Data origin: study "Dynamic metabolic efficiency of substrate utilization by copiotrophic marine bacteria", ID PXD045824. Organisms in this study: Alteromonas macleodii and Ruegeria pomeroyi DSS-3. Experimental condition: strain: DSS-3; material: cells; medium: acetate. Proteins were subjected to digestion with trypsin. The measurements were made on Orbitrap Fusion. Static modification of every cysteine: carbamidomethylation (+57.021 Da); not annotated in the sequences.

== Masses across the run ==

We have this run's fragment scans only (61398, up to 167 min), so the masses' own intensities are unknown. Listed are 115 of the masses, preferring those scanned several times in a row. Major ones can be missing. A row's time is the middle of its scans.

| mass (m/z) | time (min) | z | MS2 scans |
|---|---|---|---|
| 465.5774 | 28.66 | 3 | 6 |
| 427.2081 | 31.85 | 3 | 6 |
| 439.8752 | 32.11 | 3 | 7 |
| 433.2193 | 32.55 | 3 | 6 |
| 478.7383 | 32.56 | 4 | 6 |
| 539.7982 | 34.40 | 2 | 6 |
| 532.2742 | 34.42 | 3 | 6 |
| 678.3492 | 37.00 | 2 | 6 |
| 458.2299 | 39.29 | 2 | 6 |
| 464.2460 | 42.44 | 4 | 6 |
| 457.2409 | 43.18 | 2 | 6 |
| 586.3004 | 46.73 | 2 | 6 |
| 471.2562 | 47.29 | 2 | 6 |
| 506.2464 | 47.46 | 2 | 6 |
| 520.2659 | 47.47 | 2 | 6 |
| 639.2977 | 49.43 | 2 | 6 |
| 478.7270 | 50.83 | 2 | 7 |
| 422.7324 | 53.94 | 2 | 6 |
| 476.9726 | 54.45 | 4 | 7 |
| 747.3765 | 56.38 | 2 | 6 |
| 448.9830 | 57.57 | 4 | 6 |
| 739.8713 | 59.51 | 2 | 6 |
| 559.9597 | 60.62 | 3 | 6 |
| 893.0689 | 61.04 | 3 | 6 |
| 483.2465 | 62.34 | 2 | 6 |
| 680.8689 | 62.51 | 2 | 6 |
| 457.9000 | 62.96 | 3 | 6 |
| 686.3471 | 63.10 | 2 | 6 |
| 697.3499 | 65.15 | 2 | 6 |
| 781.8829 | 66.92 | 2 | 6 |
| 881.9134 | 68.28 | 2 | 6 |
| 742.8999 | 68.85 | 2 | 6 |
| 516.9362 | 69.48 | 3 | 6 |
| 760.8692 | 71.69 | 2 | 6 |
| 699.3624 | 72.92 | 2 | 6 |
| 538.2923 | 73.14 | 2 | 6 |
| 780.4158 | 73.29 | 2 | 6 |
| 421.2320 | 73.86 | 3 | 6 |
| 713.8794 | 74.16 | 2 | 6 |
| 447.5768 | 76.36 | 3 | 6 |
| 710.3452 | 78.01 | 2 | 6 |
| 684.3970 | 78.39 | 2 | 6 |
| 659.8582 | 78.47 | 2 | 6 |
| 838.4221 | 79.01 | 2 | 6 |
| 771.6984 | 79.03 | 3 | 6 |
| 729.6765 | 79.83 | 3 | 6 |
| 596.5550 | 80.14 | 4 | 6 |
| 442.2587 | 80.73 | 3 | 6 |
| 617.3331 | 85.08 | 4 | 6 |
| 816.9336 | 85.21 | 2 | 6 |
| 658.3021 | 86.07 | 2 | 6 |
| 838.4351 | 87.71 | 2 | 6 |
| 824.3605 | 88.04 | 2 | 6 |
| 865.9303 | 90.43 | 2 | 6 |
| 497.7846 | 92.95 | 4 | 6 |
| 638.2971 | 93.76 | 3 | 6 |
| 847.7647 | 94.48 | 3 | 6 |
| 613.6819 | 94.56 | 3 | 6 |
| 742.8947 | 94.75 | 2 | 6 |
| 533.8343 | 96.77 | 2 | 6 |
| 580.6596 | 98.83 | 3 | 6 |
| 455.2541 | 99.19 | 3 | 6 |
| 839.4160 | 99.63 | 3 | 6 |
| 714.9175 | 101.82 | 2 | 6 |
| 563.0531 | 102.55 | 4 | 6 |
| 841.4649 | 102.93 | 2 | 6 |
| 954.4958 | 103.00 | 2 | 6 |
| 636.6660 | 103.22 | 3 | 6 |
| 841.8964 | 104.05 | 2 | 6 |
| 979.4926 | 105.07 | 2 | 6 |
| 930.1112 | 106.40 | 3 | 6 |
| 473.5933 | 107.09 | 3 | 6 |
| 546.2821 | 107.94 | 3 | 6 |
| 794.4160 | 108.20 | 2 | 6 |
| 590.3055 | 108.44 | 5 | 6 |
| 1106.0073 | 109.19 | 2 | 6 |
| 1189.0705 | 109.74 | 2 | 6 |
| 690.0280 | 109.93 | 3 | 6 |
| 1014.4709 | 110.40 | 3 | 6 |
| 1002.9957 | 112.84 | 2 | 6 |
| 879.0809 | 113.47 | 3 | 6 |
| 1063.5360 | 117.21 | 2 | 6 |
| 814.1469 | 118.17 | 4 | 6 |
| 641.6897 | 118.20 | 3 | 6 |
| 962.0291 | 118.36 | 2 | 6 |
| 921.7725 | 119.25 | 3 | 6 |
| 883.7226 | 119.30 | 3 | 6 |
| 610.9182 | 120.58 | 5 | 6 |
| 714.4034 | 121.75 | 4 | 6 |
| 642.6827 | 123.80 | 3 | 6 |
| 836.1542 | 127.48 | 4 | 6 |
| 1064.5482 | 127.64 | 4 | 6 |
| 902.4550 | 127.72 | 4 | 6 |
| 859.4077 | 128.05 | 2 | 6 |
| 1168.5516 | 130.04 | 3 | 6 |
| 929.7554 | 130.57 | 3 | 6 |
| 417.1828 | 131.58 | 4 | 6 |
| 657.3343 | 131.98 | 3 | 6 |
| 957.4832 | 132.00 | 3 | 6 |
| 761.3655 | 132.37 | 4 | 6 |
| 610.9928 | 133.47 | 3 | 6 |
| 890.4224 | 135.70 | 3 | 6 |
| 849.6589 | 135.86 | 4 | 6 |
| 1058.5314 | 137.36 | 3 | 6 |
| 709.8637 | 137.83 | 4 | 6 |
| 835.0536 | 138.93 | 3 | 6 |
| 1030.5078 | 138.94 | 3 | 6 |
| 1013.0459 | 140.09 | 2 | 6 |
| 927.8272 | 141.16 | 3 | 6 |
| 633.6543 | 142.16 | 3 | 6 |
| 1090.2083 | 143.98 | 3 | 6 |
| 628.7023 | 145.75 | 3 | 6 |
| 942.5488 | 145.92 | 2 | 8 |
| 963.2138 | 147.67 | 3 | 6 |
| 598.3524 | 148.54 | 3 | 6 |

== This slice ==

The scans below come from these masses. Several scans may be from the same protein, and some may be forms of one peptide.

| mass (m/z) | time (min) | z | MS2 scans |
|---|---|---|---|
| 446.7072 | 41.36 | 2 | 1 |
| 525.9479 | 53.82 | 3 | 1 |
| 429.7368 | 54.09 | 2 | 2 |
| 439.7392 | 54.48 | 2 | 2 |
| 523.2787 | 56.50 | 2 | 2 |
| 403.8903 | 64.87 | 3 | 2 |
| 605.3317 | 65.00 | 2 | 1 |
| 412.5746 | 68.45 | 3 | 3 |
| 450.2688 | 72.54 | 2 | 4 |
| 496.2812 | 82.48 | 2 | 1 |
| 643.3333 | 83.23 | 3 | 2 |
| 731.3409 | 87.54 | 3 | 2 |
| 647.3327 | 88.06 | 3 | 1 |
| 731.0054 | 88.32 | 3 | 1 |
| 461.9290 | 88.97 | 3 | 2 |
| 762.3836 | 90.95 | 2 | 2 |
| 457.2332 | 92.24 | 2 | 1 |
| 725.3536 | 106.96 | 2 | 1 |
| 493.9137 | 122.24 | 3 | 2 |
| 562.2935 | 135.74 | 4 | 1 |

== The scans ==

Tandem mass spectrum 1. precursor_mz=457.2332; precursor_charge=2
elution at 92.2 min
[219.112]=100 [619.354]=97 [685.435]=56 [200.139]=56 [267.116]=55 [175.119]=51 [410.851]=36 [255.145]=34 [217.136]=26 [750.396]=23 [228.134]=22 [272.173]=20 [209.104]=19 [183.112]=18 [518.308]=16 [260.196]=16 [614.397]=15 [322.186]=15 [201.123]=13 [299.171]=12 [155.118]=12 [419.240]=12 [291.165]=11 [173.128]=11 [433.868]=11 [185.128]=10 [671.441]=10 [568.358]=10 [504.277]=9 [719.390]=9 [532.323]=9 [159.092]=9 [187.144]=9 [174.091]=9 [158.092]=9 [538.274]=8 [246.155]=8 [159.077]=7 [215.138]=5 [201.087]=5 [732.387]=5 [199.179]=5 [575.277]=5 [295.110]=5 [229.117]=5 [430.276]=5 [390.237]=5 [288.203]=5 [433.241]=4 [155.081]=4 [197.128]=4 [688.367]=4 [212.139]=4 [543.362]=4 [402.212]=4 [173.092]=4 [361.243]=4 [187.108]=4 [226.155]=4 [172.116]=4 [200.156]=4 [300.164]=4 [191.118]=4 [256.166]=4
Annotated peaks:
175.119: y1
272.173: y2
419.240: y3
532.323: y4
619.354: y5
750.396: y6
295.110: b2
158.092: y1-NH3
255.145: y2-NH3
402.212: y3-NH3
732.387: y6-H2O
267.116: a2
First choice: YMSLFPR (confidence 99%)

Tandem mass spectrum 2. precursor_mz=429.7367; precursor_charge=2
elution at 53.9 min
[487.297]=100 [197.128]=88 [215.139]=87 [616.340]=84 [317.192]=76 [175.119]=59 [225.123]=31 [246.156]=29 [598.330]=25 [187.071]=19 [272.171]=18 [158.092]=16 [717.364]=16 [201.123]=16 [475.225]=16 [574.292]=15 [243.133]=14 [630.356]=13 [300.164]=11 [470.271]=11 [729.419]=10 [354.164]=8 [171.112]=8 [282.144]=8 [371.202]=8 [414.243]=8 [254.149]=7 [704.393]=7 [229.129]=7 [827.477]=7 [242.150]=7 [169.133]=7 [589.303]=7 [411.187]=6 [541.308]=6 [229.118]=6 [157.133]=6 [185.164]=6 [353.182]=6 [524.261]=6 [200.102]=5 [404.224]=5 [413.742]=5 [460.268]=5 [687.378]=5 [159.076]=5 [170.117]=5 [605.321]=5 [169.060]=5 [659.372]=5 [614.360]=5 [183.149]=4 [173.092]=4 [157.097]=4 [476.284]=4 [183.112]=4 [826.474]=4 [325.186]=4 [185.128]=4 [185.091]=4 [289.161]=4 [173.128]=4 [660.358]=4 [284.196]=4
Annotated peaks:
175.119: y1
246.156: y2
317.192: y3
487.297: y5
616.340: y6
729.419: y7
243.133: b2
158.092: y1-NH3
229.129: y2-NH3
300.164: y3-NH3
470.271: y5-NH3
598.330: y6-H2O
225.123: b2-H2O
354.164: b3-H2O
411.187: b4-H2O
215.139: a2
157.133: internal LA-CO
159.076: internal EG-CO
169.060: internal EG-H2O
171.112: internal GL
185.128: internal LA
187.071: internal EG
242.150: internal GLA
First choice: ELEGLAAR (confidence 99%)

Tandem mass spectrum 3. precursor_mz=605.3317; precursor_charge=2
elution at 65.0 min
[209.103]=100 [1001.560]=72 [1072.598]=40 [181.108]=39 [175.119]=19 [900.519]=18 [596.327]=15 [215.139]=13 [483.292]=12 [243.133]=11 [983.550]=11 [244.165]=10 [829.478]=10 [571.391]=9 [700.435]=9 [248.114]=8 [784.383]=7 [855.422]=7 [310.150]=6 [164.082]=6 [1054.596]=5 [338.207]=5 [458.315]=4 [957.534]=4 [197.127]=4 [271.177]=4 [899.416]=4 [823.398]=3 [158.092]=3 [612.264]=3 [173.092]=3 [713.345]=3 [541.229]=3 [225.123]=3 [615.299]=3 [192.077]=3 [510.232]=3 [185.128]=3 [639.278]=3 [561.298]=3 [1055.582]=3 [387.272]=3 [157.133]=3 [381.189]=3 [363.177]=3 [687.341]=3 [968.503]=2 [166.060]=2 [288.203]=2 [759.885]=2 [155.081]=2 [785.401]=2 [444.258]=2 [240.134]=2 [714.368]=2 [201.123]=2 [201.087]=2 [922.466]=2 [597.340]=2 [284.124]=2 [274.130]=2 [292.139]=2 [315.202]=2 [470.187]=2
Annotated peaks:
175.119: y1
288.203: y2
387.272: y3
458.315: y4
571.391: y5
700.435: y6
829.478: y7
900.519: y8
1001.560: y9
1072.598: y10
209.103: b2
310.150: b3
381.189: b4
510.232: b5
639.278: b6
823.398: b8
922.466: b9
158.092: y1-NH3
271.177: y2-NH3
983.550: y9-H2O
1054.596: y10-H2O
1055.582: y10-NH3
292.139: b3-H2O
363.177: b4-H2O
181.108: a2
596.327: parent-H2O++
155.081: internal AT-H2O
157.133: internal IA-CO
173.092: internal AT
185.128: internal IA
201.087: internal AE
First choice: HATAEEIAVLR (confidence 99%)
Another precursor seems to contribute: ELLAADDPAAPK [z=2] - b2 243.133, y2 244.165, y3 315.202, y5 483.292, y7 713.345, y8 784.383, y9 855.422, y10 968.503

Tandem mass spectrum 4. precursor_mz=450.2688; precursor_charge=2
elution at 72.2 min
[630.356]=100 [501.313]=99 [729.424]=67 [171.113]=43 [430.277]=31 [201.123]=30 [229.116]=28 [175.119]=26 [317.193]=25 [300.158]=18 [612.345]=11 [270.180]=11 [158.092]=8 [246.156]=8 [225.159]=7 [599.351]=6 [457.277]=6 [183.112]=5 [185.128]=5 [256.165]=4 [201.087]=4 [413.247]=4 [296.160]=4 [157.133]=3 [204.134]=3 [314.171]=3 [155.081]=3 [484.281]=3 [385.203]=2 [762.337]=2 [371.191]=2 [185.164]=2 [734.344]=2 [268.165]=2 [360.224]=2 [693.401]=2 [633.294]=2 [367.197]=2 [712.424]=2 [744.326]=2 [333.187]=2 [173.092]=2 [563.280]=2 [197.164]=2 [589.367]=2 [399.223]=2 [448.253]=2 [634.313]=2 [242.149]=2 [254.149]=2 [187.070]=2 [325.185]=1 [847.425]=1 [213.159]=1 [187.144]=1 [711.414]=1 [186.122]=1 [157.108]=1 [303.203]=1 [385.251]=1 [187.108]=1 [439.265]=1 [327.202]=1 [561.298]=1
Annotated peaks:
175.119: y1
246.156: y2
317.193: y3
430.277: y4
501.313: y5
630.356: y6
729.424: y7
171.113: b2
270.180: b3
399.223: b4
157.108: y1-H2O
158.092: y1-NH3
413.247: y4-NH3
612.345: y6-H2O
711.414: y7-H2O
157.133: internal AI-CO
173.092: internal EA-CO
185.128: internal AI
185.164: internal IV-CO
201.087: internal EA
201.123: internal VE-CO
213.159: internal IV
229.116: internal VE
256.165: internal AIA
296.160: internal EAI-H2O
314.171: internal EAI
327.202: internal AIAA
First choice: GIVEAIAAR (confidence 99%)

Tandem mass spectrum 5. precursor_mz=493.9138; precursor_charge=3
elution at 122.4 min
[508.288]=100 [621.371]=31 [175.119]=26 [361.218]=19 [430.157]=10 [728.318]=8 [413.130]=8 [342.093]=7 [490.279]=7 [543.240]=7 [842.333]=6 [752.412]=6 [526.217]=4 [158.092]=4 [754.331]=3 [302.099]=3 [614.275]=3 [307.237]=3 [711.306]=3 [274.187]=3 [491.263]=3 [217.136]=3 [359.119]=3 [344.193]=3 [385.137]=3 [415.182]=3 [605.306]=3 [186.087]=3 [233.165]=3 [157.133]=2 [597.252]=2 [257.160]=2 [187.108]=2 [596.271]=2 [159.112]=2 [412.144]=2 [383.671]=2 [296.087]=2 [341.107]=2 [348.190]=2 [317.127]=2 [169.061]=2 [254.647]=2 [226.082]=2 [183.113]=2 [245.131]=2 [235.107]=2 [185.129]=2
Annotated peaks:
175.119: y1
274.187: y2
361.218: y3
508.288: y4
254.647: y4++
621.371: y5
752.412: y6
359.119: b3
430.157: b4
543.240: b5
614.275: b6
728.318: b7
158.092: y1-NH3
257.160: y2-NH3
344.193: y3-NH3
490.279: y4-H2O
491.263: y4-NH3
226.082: b2-H2O
341.107: b3-H2O
342.093: b3-NH3
412.144: b4-H2O
413.130: b4-NH3
526.217: b5-NH3
596.271: b6-H2O
597.252: b6-NH3
842.333: b8-NH3
157.133: internal AL-CO
159.112: internal SV-CO
185.129: internal AL
186.087: internal AN
187.108: internal SV
217.136: internal MI-CO
235.107: internal FS
245.131: internal MI
302.099: internal DDA
317.127: internal ANM
348.190: internal IFS
415.182: internal DDAL
First choice: QDDALANMIFSVR (confidence 99%)

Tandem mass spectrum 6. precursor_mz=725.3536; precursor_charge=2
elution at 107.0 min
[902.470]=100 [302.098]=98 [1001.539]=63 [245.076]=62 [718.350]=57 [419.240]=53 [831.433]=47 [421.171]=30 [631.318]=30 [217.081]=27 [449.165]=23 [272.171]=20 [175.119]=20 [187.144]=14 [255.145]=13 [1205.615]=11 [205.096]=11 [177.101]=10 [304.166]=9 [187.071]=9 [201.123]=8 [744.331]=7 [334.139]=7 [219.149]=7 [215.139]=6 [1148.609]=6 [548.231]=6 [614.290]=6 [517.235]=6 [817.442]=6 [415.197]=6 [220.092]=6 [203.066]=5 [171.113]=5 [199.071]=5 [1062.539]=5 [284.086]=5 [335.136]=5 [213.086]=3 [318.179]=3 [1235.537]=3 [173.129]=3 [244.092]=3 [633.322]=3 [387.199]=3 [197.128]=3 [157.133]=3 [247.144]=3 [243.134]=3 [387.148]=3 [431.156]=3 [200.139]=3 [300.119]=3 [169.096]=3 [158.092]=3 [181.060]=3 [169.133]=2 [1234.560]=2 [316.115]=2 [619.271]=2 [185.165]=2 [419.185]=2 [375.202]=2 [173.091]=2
Annotated peaks:
175.119: y1
272.171: y2
419.240: y3
631.318: y5
718.350: y6
831.433: y7
902.470: y8
1001.539: y9
1148.609: y10
245.076: b2
302.098: b3
449.165: b4
548.231: b5
619.271: b6
158.092: y1-NH3
255.145: y2-NH3
517.235: y4-NH3
614.290: y5-NH3
284.086: b3-H2O
431.156: b4-H2O
217.081: a2
421.171: a4
171.113: internal VA
173.129: internal LS-CO
177.101: internal GF-CO
187.071: internal EG
201.123: internal LS
205.096: internal GF
213.086: internal PD
219.149: internal FV-CO
247.144: internal FV
300.119: internal SPD
304.166: internal GFV
318.179: internal FVA
334.139: internal EGF
375.202: internal GFVA
First choice: DEGFVALSPDFPR (confidence 99%)

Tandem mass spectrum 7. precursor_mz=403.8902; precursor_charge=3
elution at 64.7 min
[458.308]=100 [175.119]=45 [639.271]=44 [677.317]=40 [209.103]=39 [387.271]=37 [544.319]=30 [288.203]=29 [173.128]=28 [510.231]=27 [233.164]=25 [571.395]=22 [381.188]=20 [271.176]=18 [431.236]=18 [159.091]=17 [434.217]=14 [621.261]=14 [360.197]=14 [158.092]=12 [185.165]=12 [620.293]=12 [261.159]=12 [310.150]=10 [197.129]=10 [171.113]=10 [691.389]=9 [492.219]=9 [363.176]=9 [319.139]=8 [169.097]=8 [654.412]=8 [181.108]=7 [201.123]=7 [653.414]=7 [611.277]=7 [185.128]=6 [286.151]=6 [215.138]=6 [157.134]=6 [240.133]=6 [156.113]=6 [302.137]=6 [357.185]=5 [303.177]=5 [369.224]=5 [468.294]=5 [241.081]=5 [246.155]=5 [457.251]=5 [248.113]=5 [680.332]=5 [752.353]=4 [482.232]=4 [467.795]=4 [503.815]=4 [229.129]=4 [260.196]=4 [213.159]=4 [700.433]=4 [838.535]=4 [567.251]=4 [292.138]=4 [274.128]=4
The same neutral mass as scan 3, in a different charge state and at about the same time. Shared peaks include that scan's b5, b6, y1, y2, y3, y4, y5 and y6.
Annotated peaks:
175.119: y1
288.203: y2
387.271: y3
458.308: y4
571.395: y5
700.433: y6
209.103: b2
310.150: b3
381.188: b4
510.231: b5
639.271: b6
752.353: b7
158.092: y1-NH3
271.176: y2-NH3
292.138: b3-H2O
363.176: b4-H2O
492.219: b5-H2O
621.261: b6-H2O
181.108: a2
482.232: a5
611.277: a6
157.134: internal IA-CO
171.113: internal AV
185.128: internal IA
185.165: internal VL-CO
213.159: internal VL
302.137: internal TAE
First choice: HATAEEIAVLR (confidence 99%)

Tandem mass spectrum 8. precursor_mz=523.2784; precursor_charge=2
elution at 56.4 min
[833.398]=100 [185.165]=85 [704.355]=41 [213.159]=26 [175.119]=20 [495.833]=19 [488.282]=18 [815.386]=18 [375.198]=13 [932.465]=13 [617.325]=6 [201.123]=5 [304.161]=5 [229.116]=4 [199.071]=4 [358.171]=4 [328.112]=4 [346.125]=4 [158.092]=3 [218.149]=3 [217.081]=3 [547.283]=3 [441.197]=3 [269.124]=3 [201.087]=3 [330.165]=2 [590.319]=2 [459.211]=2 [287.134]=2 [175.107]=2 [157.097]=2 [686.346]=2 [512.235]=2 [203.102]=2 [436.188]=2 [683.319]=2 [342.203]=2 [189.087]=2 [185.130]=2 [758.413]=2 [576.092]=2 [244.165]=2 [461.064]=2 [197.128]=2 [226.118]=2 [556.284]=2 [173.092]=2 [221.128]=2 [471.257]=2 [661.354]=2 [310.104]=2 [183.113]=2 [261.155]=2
Annotated peaks:
175.119: y1
304.161: y2
375.198: y3
488.282: y4
617.325: y5
704.355: y6
833.398: y7
932.465: y8
213.159: b2
342.203: b3
158.092: y1-NH3
287.134: y2-NH3
358.171: y3-NH3
471.257: y4-NH3
686.346: y6-H2O
815.386: y7-H2O
185.165: a2
173.092: internal AE-CO
185.130: internal LA
189.087: internal ES-CO
199.071: internal ES-H2O
201.087: internal AE
201.123: internal VE-CO
217.081: internal ES
229.116: internal VE
328.112: internal ESE-H2O
330.165: internal SEL
346.125: internal ESE
459.211: internal ESEL
First choice: LVESELAER (confidence 99%)

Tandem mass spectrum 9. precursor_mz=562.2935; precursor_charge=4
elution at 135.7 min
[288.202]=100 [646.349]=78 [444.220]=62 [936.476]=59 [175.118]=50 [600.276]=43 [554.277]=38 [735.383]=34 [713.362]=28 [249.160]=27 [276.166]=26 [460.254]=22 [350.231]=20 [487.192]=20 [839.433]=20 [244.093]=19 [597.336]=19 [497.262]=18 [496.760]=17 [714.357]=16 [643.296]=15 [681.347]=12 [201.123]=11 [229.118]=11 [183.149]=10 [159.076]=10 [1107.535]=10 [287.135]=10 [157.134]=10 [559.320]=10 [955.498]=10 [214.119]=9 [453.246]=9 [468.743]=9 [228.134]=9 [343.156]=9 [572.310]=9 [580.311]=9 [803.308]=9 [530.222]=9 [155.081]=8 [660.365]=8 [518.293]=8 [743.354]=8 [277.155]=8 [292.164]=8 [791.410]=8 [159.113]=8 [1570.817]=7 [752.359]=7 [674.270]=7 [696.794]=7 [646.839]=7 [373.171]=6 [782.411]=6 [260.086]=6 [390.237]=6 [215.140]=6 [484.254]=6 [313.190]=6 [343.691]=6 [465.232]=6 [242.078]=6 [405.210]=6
Annotated peaks:
175.118: y1
444.220: y4
572.310: y5
735.383: y6
453.246: y8++
496.760: y9++
1107.535: y10
554.277: y10++
487.192: b4
600.276: b5
713.362: b6
955.498: b8
159.076: a2
242.078: internal DSG-H2O
260.086: internal DSG
373.171: internal IDSG
497.262: y9++ isotope
First choice: DAYHLILEAIDSGIYKPGDR (confidence 99%)
Another precursor seems to contribute: VNVGNIIGAVENMPGTYLETR [z=4] - b2 214.119, y2 276.166, y3 405.210, b5 484.254, y4 518.293, b6 597.336, y8 936.476

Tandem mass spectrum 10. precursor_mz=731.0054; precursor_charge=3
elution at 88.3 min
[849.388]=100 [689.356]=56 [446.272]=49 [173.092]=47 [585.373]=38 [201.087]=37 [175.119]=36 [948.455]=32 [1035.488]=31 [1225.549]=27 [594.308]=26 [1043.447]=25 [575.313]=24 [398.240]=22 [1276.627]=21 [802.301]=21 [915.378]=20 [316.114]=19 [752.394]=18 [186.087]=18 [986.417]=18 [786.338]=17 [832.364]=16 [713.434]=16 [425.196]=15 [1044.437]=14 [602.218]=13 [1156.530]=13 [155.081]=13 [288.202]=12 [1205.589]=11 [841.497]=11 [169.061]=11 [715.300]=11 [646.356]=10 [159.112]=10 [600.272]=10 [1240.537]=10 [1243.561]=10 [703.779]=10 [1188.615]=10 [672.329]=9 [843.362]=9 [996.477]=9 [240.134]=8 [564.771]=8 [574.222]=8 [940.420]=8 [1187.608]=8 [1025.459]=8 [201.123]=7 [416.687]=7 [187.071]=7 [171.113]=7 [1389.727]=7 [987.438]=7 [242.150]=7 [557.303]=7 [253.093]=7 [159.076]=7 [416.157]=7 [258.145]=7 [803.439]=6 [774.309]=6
Annotated peaks:
175.119: y1
288.202: y2
446.272: y4
575.313: y5
689.356: y6
849.388: y7
425.196: y7++
948.455: y8
1035.488: y9
1205.589: y11
1276.627: y12
1389.727: y13
201.087: b2
316.114: b3
802.301: b7
915.378: b8
986.417: b9
1043.447: b10
1156.530: b11
1243.561: b12
557.303: y5-H2O
672.329: y6-NH3
832.364: y7-NH3
416.687: y7-NH3++
1225.549: b12-H2O
173.092: a2
774.309: a7
159.076: internal GT
171.113: internal GL
187.071: internal DA
201.123: internal LS
240.134: internal GLS-H2O
242.150: internal IAG
253.093: internal DH
258.145: internal GLS
416.157: internal YDH
First choice: AEDAYDHIAGLSVCNEGTIR (confidence 99%)

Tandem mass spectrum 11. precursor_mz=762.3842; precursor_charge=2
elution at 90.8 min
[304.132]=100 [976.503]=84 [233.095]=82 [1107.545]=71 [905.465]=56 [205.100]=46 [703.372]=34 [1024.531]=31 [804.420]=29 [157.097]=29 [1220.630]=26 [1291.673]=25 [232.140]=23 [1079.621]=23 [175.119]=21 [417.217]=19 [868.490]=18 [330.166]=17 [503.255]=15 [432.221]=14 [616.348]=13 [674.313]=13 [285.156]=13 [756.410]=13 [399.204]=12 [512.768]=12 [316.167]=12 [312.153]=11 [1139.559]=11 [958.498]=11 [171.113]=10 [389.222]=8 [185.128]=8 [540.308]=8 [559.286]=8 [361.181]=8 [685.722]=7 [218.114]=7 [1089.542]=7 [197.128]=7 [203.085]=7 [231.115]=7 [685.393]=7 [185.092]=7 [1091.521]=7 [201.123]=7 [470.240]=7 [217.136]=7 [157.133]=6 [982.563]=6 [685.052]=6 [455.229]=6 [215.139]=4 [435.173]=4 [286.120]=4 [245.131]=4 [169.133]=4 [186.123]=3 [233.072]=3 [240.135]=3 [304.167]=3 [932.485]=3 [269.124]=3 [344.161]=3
Annotated peaks:
175.119: y1
232.140: y2
361.181: y3
432.221: y4
503.255: y5
703.372: y7
804.420: y8
905.465: y9
976.503: y10
1107.545: y11
1220.630: y12
1291.673: y13
233.095: b2
304.132: b3
417.217: b4
958.498: y10-H2O
1089.542: y11-H2O
286.120: b3-H2O
399.204: b4-H2O
205.100: a2
389.222: a4
157.133: internal AL-CO
185.128: internal AL
201.123: internal SL
203.085: internal MA
217.136: internal LM-CO
245.131: internal LM
316.167: internal MAL
First choice: TMALMATTSLAAEGR (confidence 99%)

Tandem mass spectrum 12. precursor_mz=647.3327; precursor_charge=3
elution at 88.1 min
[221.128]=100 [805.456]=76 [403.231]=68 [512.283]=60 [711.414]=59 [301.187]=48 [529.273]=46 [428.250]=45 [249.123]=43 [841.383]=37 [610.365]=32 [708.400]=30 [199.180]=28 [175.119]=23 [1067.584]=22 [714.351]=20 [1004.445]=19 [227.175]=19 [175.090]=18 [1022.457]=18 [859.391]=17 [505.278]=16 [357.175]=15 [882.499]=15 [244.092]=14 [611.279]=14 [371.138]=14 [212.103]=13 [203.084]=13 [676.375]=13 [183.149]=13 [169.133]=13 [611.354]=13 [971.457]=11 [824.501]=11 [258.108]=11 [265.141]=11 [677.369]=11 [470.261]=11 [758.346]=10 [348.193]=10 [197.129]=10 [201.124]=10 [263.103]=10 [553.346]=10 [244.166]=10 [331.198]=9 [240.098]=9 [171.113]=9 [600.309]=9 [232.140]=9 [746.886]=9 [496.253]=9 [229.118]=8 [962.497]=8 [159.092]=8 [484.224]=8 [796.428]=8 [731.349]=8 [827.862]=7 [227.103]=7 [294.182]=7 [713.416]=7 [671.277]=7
Annotated peaks:
301.187: y3
512.283: y5
611.354: y6
708.400: y7
805.456: y8
403.231: y8++
171.113: b2
496.253: b5
611.279: b6
758.346: b7
859.391: b8
1022.457: b9
841.383: b8-H2O
1004.445: b9-H2O
244.166: a3
294.182: internal PPV
505.278: internal PPVPN
First choice: AVTHSDFTYLPPVPNPGK (confidence 99%)
Another precursor seems to contribute: EQMILAGVEGAENAPAEGR [z=3] - y1 175.119, y2 232.140, b2 258.108, y5 529.273, y6 600.309, y7 714.351, y10 971.457

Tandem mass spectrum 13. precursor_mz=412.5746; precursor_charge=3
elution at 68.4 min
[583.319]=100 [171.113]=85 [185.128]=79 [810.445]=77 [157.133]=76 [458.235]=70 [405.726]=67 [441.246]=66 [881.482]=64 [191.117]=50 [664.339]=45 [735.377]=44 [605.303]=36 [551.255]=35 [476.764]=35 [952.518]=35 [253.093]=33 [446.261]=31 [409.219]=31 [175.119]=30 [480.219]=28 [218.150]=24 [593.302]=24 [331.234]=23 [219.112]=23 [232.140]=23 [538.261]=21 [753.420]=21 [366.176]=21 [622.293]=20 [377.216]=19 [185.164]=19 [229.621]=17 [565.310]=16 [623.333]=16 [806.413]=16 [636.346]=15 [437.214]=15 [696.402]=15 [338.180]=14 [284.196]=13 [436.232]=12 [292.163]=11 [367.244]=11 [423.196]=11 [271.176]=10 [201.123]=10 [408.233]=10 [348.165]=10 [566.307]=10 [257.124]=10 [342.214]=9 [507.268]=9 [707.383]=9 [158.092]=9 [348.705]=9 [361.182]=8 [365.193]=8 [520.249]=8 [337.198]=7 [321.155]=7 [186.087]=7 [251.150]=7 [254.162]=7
Annotated peaks:
218.150: y2
331.234: y3
446.261: y4
583.319: y5
292.163: y5++
696.402: y6
348.705: y6++
753.420: y7
377.216: y7++
810.445: y8
405.726: y8++
881.482: y9
441.246: y9++
952.518: y10
476.764: y10++
171.113: b2
284.196: b3
201.123: y2-NH3
565.310: y5-H2O
157.133: internal IA-CO
185.128: internal IA
186.087: internal AGG
251.150: internal LH
253.093: internal HD
257.124: internal AAGG
365.193: internal GGLH
366.176: internal LHD
423.196: internal GLHD
437.214: internal HDLA
First choice: AVIAAGGLHDLAK (confidence 99%)

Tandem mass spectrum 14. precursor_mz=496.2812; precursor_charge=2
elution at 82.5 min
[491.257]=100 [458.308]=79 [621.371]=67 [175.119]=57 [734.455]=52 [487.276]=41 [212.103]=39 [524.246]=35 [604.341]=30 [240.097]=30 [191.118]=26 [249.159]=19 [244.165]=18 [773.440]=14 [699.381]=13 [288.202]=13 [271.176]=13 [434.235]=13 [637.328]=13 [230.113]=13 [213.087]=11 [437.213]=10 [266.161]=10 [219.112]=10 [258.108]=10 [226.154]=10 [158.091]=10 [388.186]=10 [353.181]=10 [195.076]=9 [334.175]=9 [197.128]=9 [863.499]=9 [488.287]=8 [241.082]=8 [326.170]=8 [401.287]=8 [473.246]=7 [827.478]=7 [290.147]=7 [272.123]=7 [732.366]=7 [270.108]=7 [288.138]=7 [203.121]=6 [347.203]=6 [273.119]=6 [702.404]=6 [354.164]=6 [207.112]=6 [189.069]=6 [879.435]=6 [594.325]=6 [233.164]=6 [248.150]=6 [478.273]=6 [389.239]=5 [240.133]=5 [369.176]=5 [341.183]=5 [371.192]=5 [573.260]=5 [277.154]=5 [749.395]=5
Annotated peaks:
175.119: y1
288.202: y2
401.287: y3
458.308: y4
621.371: y5
734.455: y6
863.499: y7
258.108: b2
371.192: b3
158.091: y1-NH3
271.176: y2-NH3
604.341: y5-NH3
240.097: b2-H2O
241.082: b2-NH3
353.181: b3-H2O
354.164: b3-NH3
573.260: b5-H2O
230.113: a2
487.276: parent-H2O++
249.159: internal LY-CO
277.154: internal LY
334.175: internal LYG
First choice: QELYGIIR (confidence 99%)

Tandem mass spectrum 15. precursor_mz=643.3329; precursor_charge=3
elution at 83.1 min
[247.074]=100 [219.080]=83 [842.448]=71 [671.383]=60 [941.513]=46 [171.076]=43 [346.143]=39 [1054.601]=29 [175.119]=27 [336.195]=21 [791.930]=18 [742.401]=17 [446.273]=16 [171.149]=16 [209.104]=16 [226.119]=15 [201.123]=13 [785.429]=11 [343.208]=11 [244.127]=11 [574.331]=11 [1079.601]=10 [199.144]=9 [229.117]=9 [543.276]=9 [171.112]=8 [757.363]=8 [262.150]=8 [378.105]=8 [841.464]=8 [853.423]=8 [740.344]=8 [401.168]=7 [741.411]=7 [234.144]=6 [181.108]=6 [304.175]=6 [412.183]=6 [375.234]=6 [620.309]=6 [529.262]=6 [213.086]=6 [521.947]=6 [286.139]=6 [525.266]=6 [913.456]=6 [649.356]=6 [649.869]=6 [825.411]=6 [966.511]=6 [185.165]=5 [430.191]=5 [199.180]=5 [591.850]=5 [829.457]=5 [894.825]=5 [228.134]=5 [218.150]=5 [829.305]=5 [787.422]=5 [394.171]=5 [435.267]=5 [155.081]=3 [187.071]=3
Annotated peaks:
175.119: y1
262.150: y2
375.234: y3
446.273: y4
574.331: y5
671.383: y6
336.195: y6++
785.429: y7
842.448: y8
941.513: y9
1054.601: y10
591.850: y11++
742.401: y14++
791.930: y15++
841.464: y16++
247.074: b2
346.143: b3
620.309: b12-H2O++
219.080: a2
171.112: internal VA
171.149: internal VV-CO
187.071: internal AD
199.144: internal VV
201.123: internal LS
226.119: internal PQ
244.127: internal DK
286.139: internal VAD
401.168: internal VADD
430.191: internal ADDK
First choice: DMVVADDKLVGNPQALSR (confidence 99%)

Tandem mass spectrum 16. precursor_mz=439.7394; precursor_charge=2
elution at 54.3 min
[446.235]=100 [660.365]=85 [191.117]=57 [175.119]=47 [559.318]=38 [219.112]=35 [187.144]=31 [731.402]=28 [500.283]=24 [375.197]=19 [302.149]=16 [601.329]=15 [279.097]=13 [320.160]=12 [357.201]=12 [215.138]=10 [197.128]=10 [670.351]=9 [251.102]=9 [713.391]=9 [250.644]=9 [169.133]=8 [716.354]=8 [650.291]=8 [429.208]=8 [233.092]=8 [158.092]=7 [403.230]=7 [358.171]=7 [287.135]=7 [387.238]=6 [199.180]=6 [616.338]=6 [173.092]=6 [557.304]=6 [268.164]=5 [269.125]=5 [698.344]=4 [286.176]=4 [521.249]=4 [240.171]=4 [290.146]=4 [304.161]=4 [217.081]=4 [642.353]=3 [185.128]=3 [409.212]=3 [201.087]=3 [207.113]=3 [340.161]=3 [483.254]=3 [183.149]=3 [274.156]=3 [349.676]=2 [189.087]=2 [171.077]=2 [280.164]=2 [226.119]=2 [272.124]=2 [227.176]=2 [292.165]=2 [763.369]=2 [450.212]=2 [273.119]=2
Annotated peaks:
175.119: y1
304.161: y2
375.197: y3
446.235: y4
559.318: y5
280.164: y5++
660.365: y6
731.402: y7
219.112: b2
320.160: b3
158.092: y1-NH3
287.135: y2-NH3
358.171: y3-NH3
429.208: y4-NH3
642.353: y6-H2O
713.391: y7-H2O
357.201: y7-H2O++
302.149: b3-H2O
557.304: b6-H2O
191.117: a2
292.165: a3
173.092: internal AT
185.128: internal IA
187.144: internal TI-CO
197.128: internal TI-H2O
201.087: internal AE
215.138: internal TI
268.164: internal ATI-H2O
272.124: internal AAE
286.176: internal ATI
First choice: FATIAAER (confidence 99%)
Another precursor seems to contribute: YDTPLDR [z=2] - b2 279.097, y2 290.146, y3 403.230, y4 500.283, y5 601.329, y6 716.354

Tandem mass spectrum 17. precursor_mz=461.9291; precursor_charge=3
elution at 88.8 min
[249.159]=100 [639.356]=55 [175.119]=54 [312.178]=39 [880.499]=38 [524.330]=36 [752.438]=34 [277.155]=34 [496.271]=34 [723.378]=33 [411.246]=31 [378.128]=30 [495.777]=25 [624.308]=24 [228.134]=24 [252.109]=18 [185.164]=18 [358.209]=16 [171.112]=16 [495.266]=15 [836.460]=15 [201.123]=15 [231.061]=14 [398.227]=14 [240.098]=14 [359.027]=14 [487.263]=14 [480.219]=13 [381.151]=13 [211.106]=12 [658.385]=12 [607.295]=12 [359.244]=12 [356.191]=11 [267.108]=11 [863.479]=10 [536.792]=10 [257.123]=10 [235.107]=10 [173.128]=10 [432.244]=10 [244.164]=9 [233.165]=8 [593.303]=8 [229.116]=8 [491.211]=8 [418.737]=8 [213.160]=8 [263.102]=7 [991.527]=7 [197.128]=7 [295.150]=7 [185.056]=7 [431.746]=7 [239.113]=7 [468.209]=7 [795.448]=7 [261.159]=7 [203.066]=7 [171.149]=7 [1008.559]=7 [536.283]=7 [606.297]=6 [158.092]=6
Annotated peaks:
175.119: y1
312.178: y2
411.246: y3
524.330: y4
639.356: y5
752.438: y6
880.499: y7
1008.559: y8
277.155: b2
158.092: y1-NH3
295.150: y2-NH3
863.479: y7-NH3
431.746: y7-H2O++
432.244: y7-NH3++
991.527: y8-NH3
495.777: y8-H2O++
496.271: y8-NH3++
358.209: b3-H2O
249.159: a2
185.164: internal LV-CO
201.123: internal LD-CO
213.160: internal LV
228.134: internal VQ
229.116: internal LD
257.123: internal QQ
356.191: internal VQQ
First choice: YLVQQLDLVHR (confidence 99%)
Another precursor seems to contribute: GLDDFLVEHNPK [z=3] - b2 171.112, y2 244.164, y4 495.266, y5 624.308, y6 723.378, y7 836.460

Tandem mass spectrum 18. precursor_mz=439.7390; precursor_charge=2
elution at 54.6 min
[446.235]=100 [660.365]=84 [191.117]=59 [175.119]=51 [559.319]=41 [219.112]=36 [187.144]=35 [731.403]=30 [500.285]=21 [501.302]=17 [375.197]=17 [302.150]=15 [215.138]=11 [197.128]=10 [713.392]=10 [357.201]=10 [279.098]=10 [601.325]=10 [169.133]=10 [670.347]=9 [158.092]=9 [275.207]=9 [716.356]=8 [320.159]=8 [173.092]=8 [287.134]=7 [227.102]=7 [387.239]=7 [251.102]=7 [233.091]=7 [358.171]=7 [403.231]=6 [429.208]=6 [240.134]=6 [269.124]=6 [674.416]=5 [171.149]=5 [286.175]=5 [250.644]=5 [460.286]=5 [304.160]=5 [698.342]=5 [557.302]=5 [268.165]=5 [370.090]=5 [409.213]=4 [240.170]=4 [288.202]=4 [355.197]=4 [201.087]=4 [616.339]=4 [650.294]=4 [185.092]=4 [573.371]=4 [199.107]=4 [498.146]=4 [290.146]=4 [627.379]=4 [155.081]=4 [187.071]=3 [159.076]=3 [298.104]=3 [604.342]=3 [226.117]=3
The same precursor as scan 16 and at about the same time. Shared peaks include that scan's b3, y1, y2, y3, y4, y5, y6 and y7.
Annotated peaks:
175.119: y1
304.160: y2
375.197: y3
446.235: y4
559.319: y5
660.365: y6
731.403: y7
219.112: b2
320.159: b3
158.092: y1-NH3
287.134: y2-NH3
358.171: y3-NH3
429.208: y4-NH3
713.392: y7-H2O
357.201: y7-H2O++
302.150: b3-H2O
557.302: b6-H2O
191.117: a2
155.081: internal AT-H2O
173.092: internal AT
187.144: internal TI-CO
197.128: internal TI-H2O
201.087: internal AE
215.138: internal TI
268.165: internal ATI-H2O
286.175: internal ATI
First choice: FATIAAER (confidence 99%)
Another precursor seems to contribute: YDTPLDR [z=2] - b2 279.098, y2 290.146, y3 403.231, y4 500.285, y5 601.325, y6 716.356

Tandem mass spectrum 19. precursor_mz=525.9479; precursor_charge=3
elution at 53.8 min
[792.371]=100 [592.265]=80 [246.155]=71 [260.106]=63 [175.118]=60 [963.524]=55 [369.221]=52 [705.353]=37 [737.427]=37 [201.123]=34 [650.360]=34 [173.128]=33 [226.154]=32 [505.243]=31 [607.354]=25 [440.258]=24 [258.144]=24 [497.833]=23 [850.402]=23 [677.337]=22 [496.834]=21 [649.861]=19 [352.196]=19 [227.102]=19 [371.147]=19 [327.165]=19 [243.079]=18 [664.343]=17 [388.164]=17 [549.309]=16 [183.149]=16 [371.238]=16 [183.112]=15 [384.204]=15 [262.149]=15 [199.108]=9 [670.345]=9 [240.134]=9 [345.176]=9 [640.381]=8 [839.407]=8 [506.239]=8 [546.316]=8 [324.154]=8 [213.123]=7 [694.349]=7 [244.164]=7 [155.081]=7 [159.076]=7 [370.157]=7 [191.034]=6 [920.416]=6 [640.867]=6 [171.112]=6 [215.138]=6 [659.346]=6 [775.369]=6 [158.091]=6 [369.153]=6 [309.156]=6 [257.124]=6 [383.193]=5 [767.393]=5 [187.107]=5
Annotated peaks:
175.118: y1
369.221: y3
440.258: y4
640.381: y6
737.427: y7
963.524: y9
546.316: y10++
260.106: b2
388.164: b3
839.407: b7
158.091: y1-NH3
352.196: y3-NH3
649.861: y12-H2O++
650.360: y12-NH3++
243.079: b2-NH3
370.157: b3-H2O
324.154: internal PEP
First choice: MQQPKPEPISAPPR (confidence 99%)
Another precursor seems to contribute: SGLSLSSGDAR [z=2] - y2 246.155, b3 258.144, b4 345.176, y6 592.265, y7 705.353

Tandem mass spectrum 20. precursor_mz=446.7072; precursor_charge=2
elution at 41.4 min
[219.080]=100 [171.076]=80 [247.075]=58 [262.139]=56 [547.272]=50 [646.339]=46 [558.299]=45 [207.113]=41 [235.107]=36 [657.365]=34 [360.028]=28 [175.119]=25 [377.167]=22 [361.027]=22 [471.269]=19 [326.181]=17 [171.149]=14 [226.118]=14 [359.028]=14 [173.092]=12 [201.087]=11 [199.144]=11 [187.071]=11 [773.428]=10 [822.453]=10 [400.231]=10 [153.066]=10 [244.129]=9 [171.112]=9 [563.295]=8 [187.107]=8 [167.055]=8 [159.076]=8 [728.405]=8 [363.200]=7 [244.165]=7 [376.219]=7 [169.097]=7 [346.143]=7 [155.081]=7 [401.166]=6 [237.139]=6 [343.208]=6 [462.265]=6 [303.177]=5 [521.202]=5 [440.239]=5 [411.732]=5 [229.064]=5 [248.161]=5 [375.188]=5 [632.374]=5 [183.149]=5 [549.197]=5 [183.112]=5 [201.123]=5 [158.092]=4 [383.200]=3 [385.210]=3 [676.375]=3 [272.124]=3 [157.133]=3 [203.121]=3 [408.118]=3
Annotated peaks:
262.139: y2
377.167: y3
547.272: y5
646.339: y6
247.075: b2
346.143: b3
244.129: y2-H2O
229.064: b2-H2O
219.080: a2
401.166: internal VADD
First choice: DMVVADDK (confidence 95%)
Another precursor seems to contribute: AEALKPALTHGAR [z=3] - y1 175.119, b2 201.087, b3 272.124, y3 303.177, b4 385.210, y4 440.239, y8 822.453

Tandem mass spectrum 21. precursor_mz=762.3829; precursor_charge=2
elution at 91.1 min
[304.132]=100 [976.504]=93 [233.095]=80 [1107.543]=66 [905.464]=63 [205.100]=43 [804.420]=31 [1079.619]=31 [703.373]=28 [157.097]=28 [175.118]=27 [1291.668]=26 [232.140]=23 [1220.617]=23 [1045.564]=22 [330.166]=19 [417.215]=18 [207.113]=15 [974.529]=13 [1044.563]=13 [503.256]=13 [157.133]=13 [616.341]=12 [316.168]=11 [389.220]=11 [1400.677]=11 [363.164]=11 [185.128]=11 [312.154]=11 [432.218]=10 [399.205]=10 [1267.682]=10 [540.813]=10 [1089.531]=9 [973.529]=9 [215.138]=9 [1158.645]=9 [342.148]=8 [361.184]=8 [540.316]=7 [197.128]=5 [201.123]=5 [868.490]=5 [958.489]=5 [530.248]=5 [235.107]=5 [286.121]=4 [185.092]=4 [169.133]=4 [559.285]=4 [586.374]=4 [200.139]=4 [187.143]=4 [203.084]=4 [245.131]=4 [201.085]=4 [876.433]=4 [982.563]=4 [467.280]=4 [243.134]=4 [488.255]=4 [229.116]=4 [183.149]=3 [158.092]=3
The same precursor as scan 11 and at about the same time. The peaks in common include scan 11's y5, y7, y8, y9, y10, y11, y12 and y13.
Annotated peaks:
175.118: y1
232.140: y2
361.184: y3
432.218: y4
503.256: y5
616.341: y6
703.373: y7
804.420: y8
905.464: y9
976.504: y10
1107.543: y11
1220.617: y12
1291.668: y13
233.095: b2
304.132: b3
417.215: b4
158.092: y1-NH3
958.489: y10-H2O
1089.531: y11-H2O
286.121: b3-H2O
399.205: b4-H2O
530.248: b5-H2O
205.100: a2
389.220: a4
157.133: internal AL-CO
185.128: internal AL
201.085: internal AE
201.123: internal SL
203.084: internal MA
245.131: internal LM
316.168: internal MAL
First choice: TMALMATTSLAAEGR (confidence 99%)

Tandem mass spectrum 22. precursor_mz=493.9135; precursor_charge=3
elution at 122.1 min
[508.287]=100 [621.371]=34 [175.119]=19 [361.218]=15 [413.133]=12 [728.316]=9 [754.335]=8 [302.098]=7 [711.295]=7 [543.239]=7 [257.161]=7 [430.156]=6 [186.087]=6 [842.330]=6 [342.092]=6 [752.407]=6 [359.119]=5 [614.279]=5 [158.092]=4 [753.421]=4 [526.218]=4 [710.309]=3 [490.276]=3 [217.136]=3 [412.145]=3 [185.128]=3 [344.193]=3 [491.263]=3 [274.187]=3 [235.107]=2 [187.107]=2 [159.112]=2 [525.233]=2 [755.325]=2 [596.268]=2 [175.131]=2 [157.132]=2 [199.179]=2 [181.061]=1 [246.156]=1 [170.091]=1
The same precursor as scan 5 and at about the same time. Shared peaks include scan 5's b6, b7, y1, y2, y3, y4, y5 and y6.
Annotated peaks:
175.119: y1
274.187: y2
361.218: y3
508.287: y4
621.371: y5
752.407: y6
359.119: b3
430.156: b4
543.239: b5
614.279: b6
728.316: b7
158.092: y1-NH3
257.161: y2-NH3
344.193: y3-NH3
490.276: y4-H2O
491.263: y4-NH3
342.092: b3-NH3
412.145: b4-H2O
413.133: b4-NH3
525.233: b5-H2O
526.218: b5-NH3
596.268: b6-H2O
710.309: b7-H2O
711.295: b7-NH3
842.330: b8-NH3
157.132: internal AL-CO
159.112: internal SV-CO
185.128: internal AL
186.087: internal AN
187.107: internal SV
235.107: internal FS
302.098: internal DDA
First choice: QDDALANMIFSVR (confidence 99%)

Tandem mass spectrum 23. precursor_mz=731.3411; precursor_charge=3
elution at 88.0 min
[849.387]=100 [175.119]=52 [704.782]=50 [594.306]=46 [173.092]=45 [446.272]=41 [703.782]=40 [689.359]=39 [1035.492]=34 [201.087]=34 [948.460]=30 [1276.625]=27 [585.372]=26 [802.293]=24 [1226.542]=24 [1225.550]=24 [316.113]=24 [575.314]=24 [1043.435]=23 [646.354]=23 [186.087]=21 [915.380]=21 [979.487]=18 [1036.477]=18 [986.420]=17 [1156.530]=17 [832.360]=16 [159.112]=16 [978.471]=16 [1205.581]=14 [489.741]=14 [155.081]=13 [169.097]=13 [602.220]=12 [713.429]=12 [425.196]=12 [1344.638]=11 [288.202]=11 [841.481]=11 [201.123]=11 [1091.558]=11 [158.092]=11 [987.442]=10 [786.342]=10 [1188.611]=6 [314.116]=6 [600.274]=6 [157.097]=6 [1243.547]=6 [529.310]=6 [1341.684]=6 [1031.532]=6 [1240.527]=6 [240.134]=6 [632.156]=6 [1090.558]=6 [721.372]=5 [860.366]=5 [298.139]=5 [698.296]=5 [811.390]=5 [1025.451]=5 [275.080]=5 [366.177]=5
Annotated peaks:
175.119: y1
288.202: y2
446.272: y4
575.314: y5
689.359: y6
849.387: y7
425.196: y7++
948.460: y8
1035.492: y9
1205.581: y11
1276.625: y12
201.087: b2
316.113: b3
802.293: b7
915.380: b8
986.420: b9
1043.435: b10
1156.530: b11
1243.547: b12
158.092: y1-NH3
832.360: y7-NH3
594.306: y11-H2O++
987.442: y18-NH3++
1025.451: b10-H2O
1225.550: b12-H2O
173.092: a2
201.123: internal LS
275.080: internal CN
366.177: internal DHI
First choice: AEDAYDHIAGLSVCNEGTIR selected as M+1 (confidence 99%)

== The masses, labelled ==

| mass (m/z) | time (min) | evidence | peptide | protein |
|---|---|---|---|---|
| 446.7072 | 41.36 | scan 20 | DMVVADDK | Transcriptional regulator, GntR family (Q5LTN8) |
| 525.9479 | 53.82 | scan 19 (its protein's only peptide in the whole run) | MQQPKPEPISAPPR | Membrane protein, putative (Q5LRF4) (rests on one peptide) |
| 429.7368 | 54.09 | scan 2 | ELEGLAAR | Transcriptional regulator, GntR family (Q5LTN8) |
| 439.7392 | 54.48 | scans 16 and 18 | FATIAAER | Fumarylacetoacetate hydrolase family protein (Q5LLJ3) |
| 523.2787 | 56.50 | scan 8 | LVESELAER | Transcriptional regulator, GntR family (Q5LTN8) |
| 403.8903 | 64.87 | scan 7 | HATAEEIAVLR | Transcriptional regulator, GntR family (Q5LTN8) |
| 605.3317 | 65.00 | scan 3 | HATAEEIAVLR | Transcriptional regulator, GntR family (Q5LTN8) |
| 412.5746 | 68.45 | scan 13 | AVIAAGGLHDLAK | Fumarylacetoacetate hydrolase family protein (Q5LLJ3) |
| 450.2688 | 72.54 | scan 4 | GIVEAIAAR | Transcriptional regulator, GntR family (Q5LTN8) |
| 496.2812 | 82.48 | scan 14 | QELYGIIR | Fumarylacetoacetate hydrolase family protein (Q5LLJ3) |
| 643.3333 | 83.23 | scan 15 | DMVVADDKLVGNPQALSR | Transcriptional regulator, GntR family (Q5LTN8) |
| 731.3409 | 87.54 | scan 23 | AEDAYDHIAGLSVCNEGTIR selected as M+1 | Fumarylacetoacetate hydrolase family protein (Q5LLJ3) |
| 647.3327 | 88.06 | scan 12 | AVTHSDFTYLPPVPNPGK | Fumarylacetoacetate hydrolase family protein (Q5LLJ3) |
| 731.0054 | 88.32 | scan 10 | AEDAYDHIAGLSVCNEGTIR | Fumarylacetoacetate hydrolase family protein (Q5LLJ3) |
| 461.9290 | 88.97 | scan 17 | YLVQQLDLVHR | Transcriptional regulator, GntR family (Q5LTN8) |
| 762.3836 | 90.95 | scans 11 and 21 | TMALMATTSLAAEGR | Transcriptional regulator, GntR family (Q5LTN8) |
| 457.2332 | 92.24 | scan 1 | YMSLFPR | Fumarylacetoacetate hydrolase family protein (Q5LLJ3) |
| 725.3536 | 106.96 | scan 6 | DEGFVALSPDFPR | Fumarylacetoacetate hydrolase family protein (Q5LLJ3) |
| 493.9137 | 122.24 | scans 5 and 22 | QDDALANMIFSVR | Fumarylacetoacetate hydrolase family protein (Q5LLJ3) |
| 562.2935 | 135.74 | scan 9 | DAYHLILEAIDSGIYKPGDR | Transcriptional regulator, GntR family (Q5LTN8) |

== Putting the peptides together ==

- Scans 1, 5, 6, 10, 12, 13, 14, 16, 18, 22 and 23: 8 peptides of Fumarylacetoacetate hydrolase family protein (SPOA0025, Q5LLJ3). These scans cover residues 3-31, 37-49, 55-72, 96-102, 142-161 and 211-223 of its 283 residues.
- Scans 2, 3, 4, 7, 8, 9, 11, 15, 17, 20 and 21: 9 peptides of Transcriptional regulator, GntR family (SPO1375, Q5LTN8). These scans cover residues 10-38, 85-92, 97-125, 142-167 and 177-185 of its 216 residues.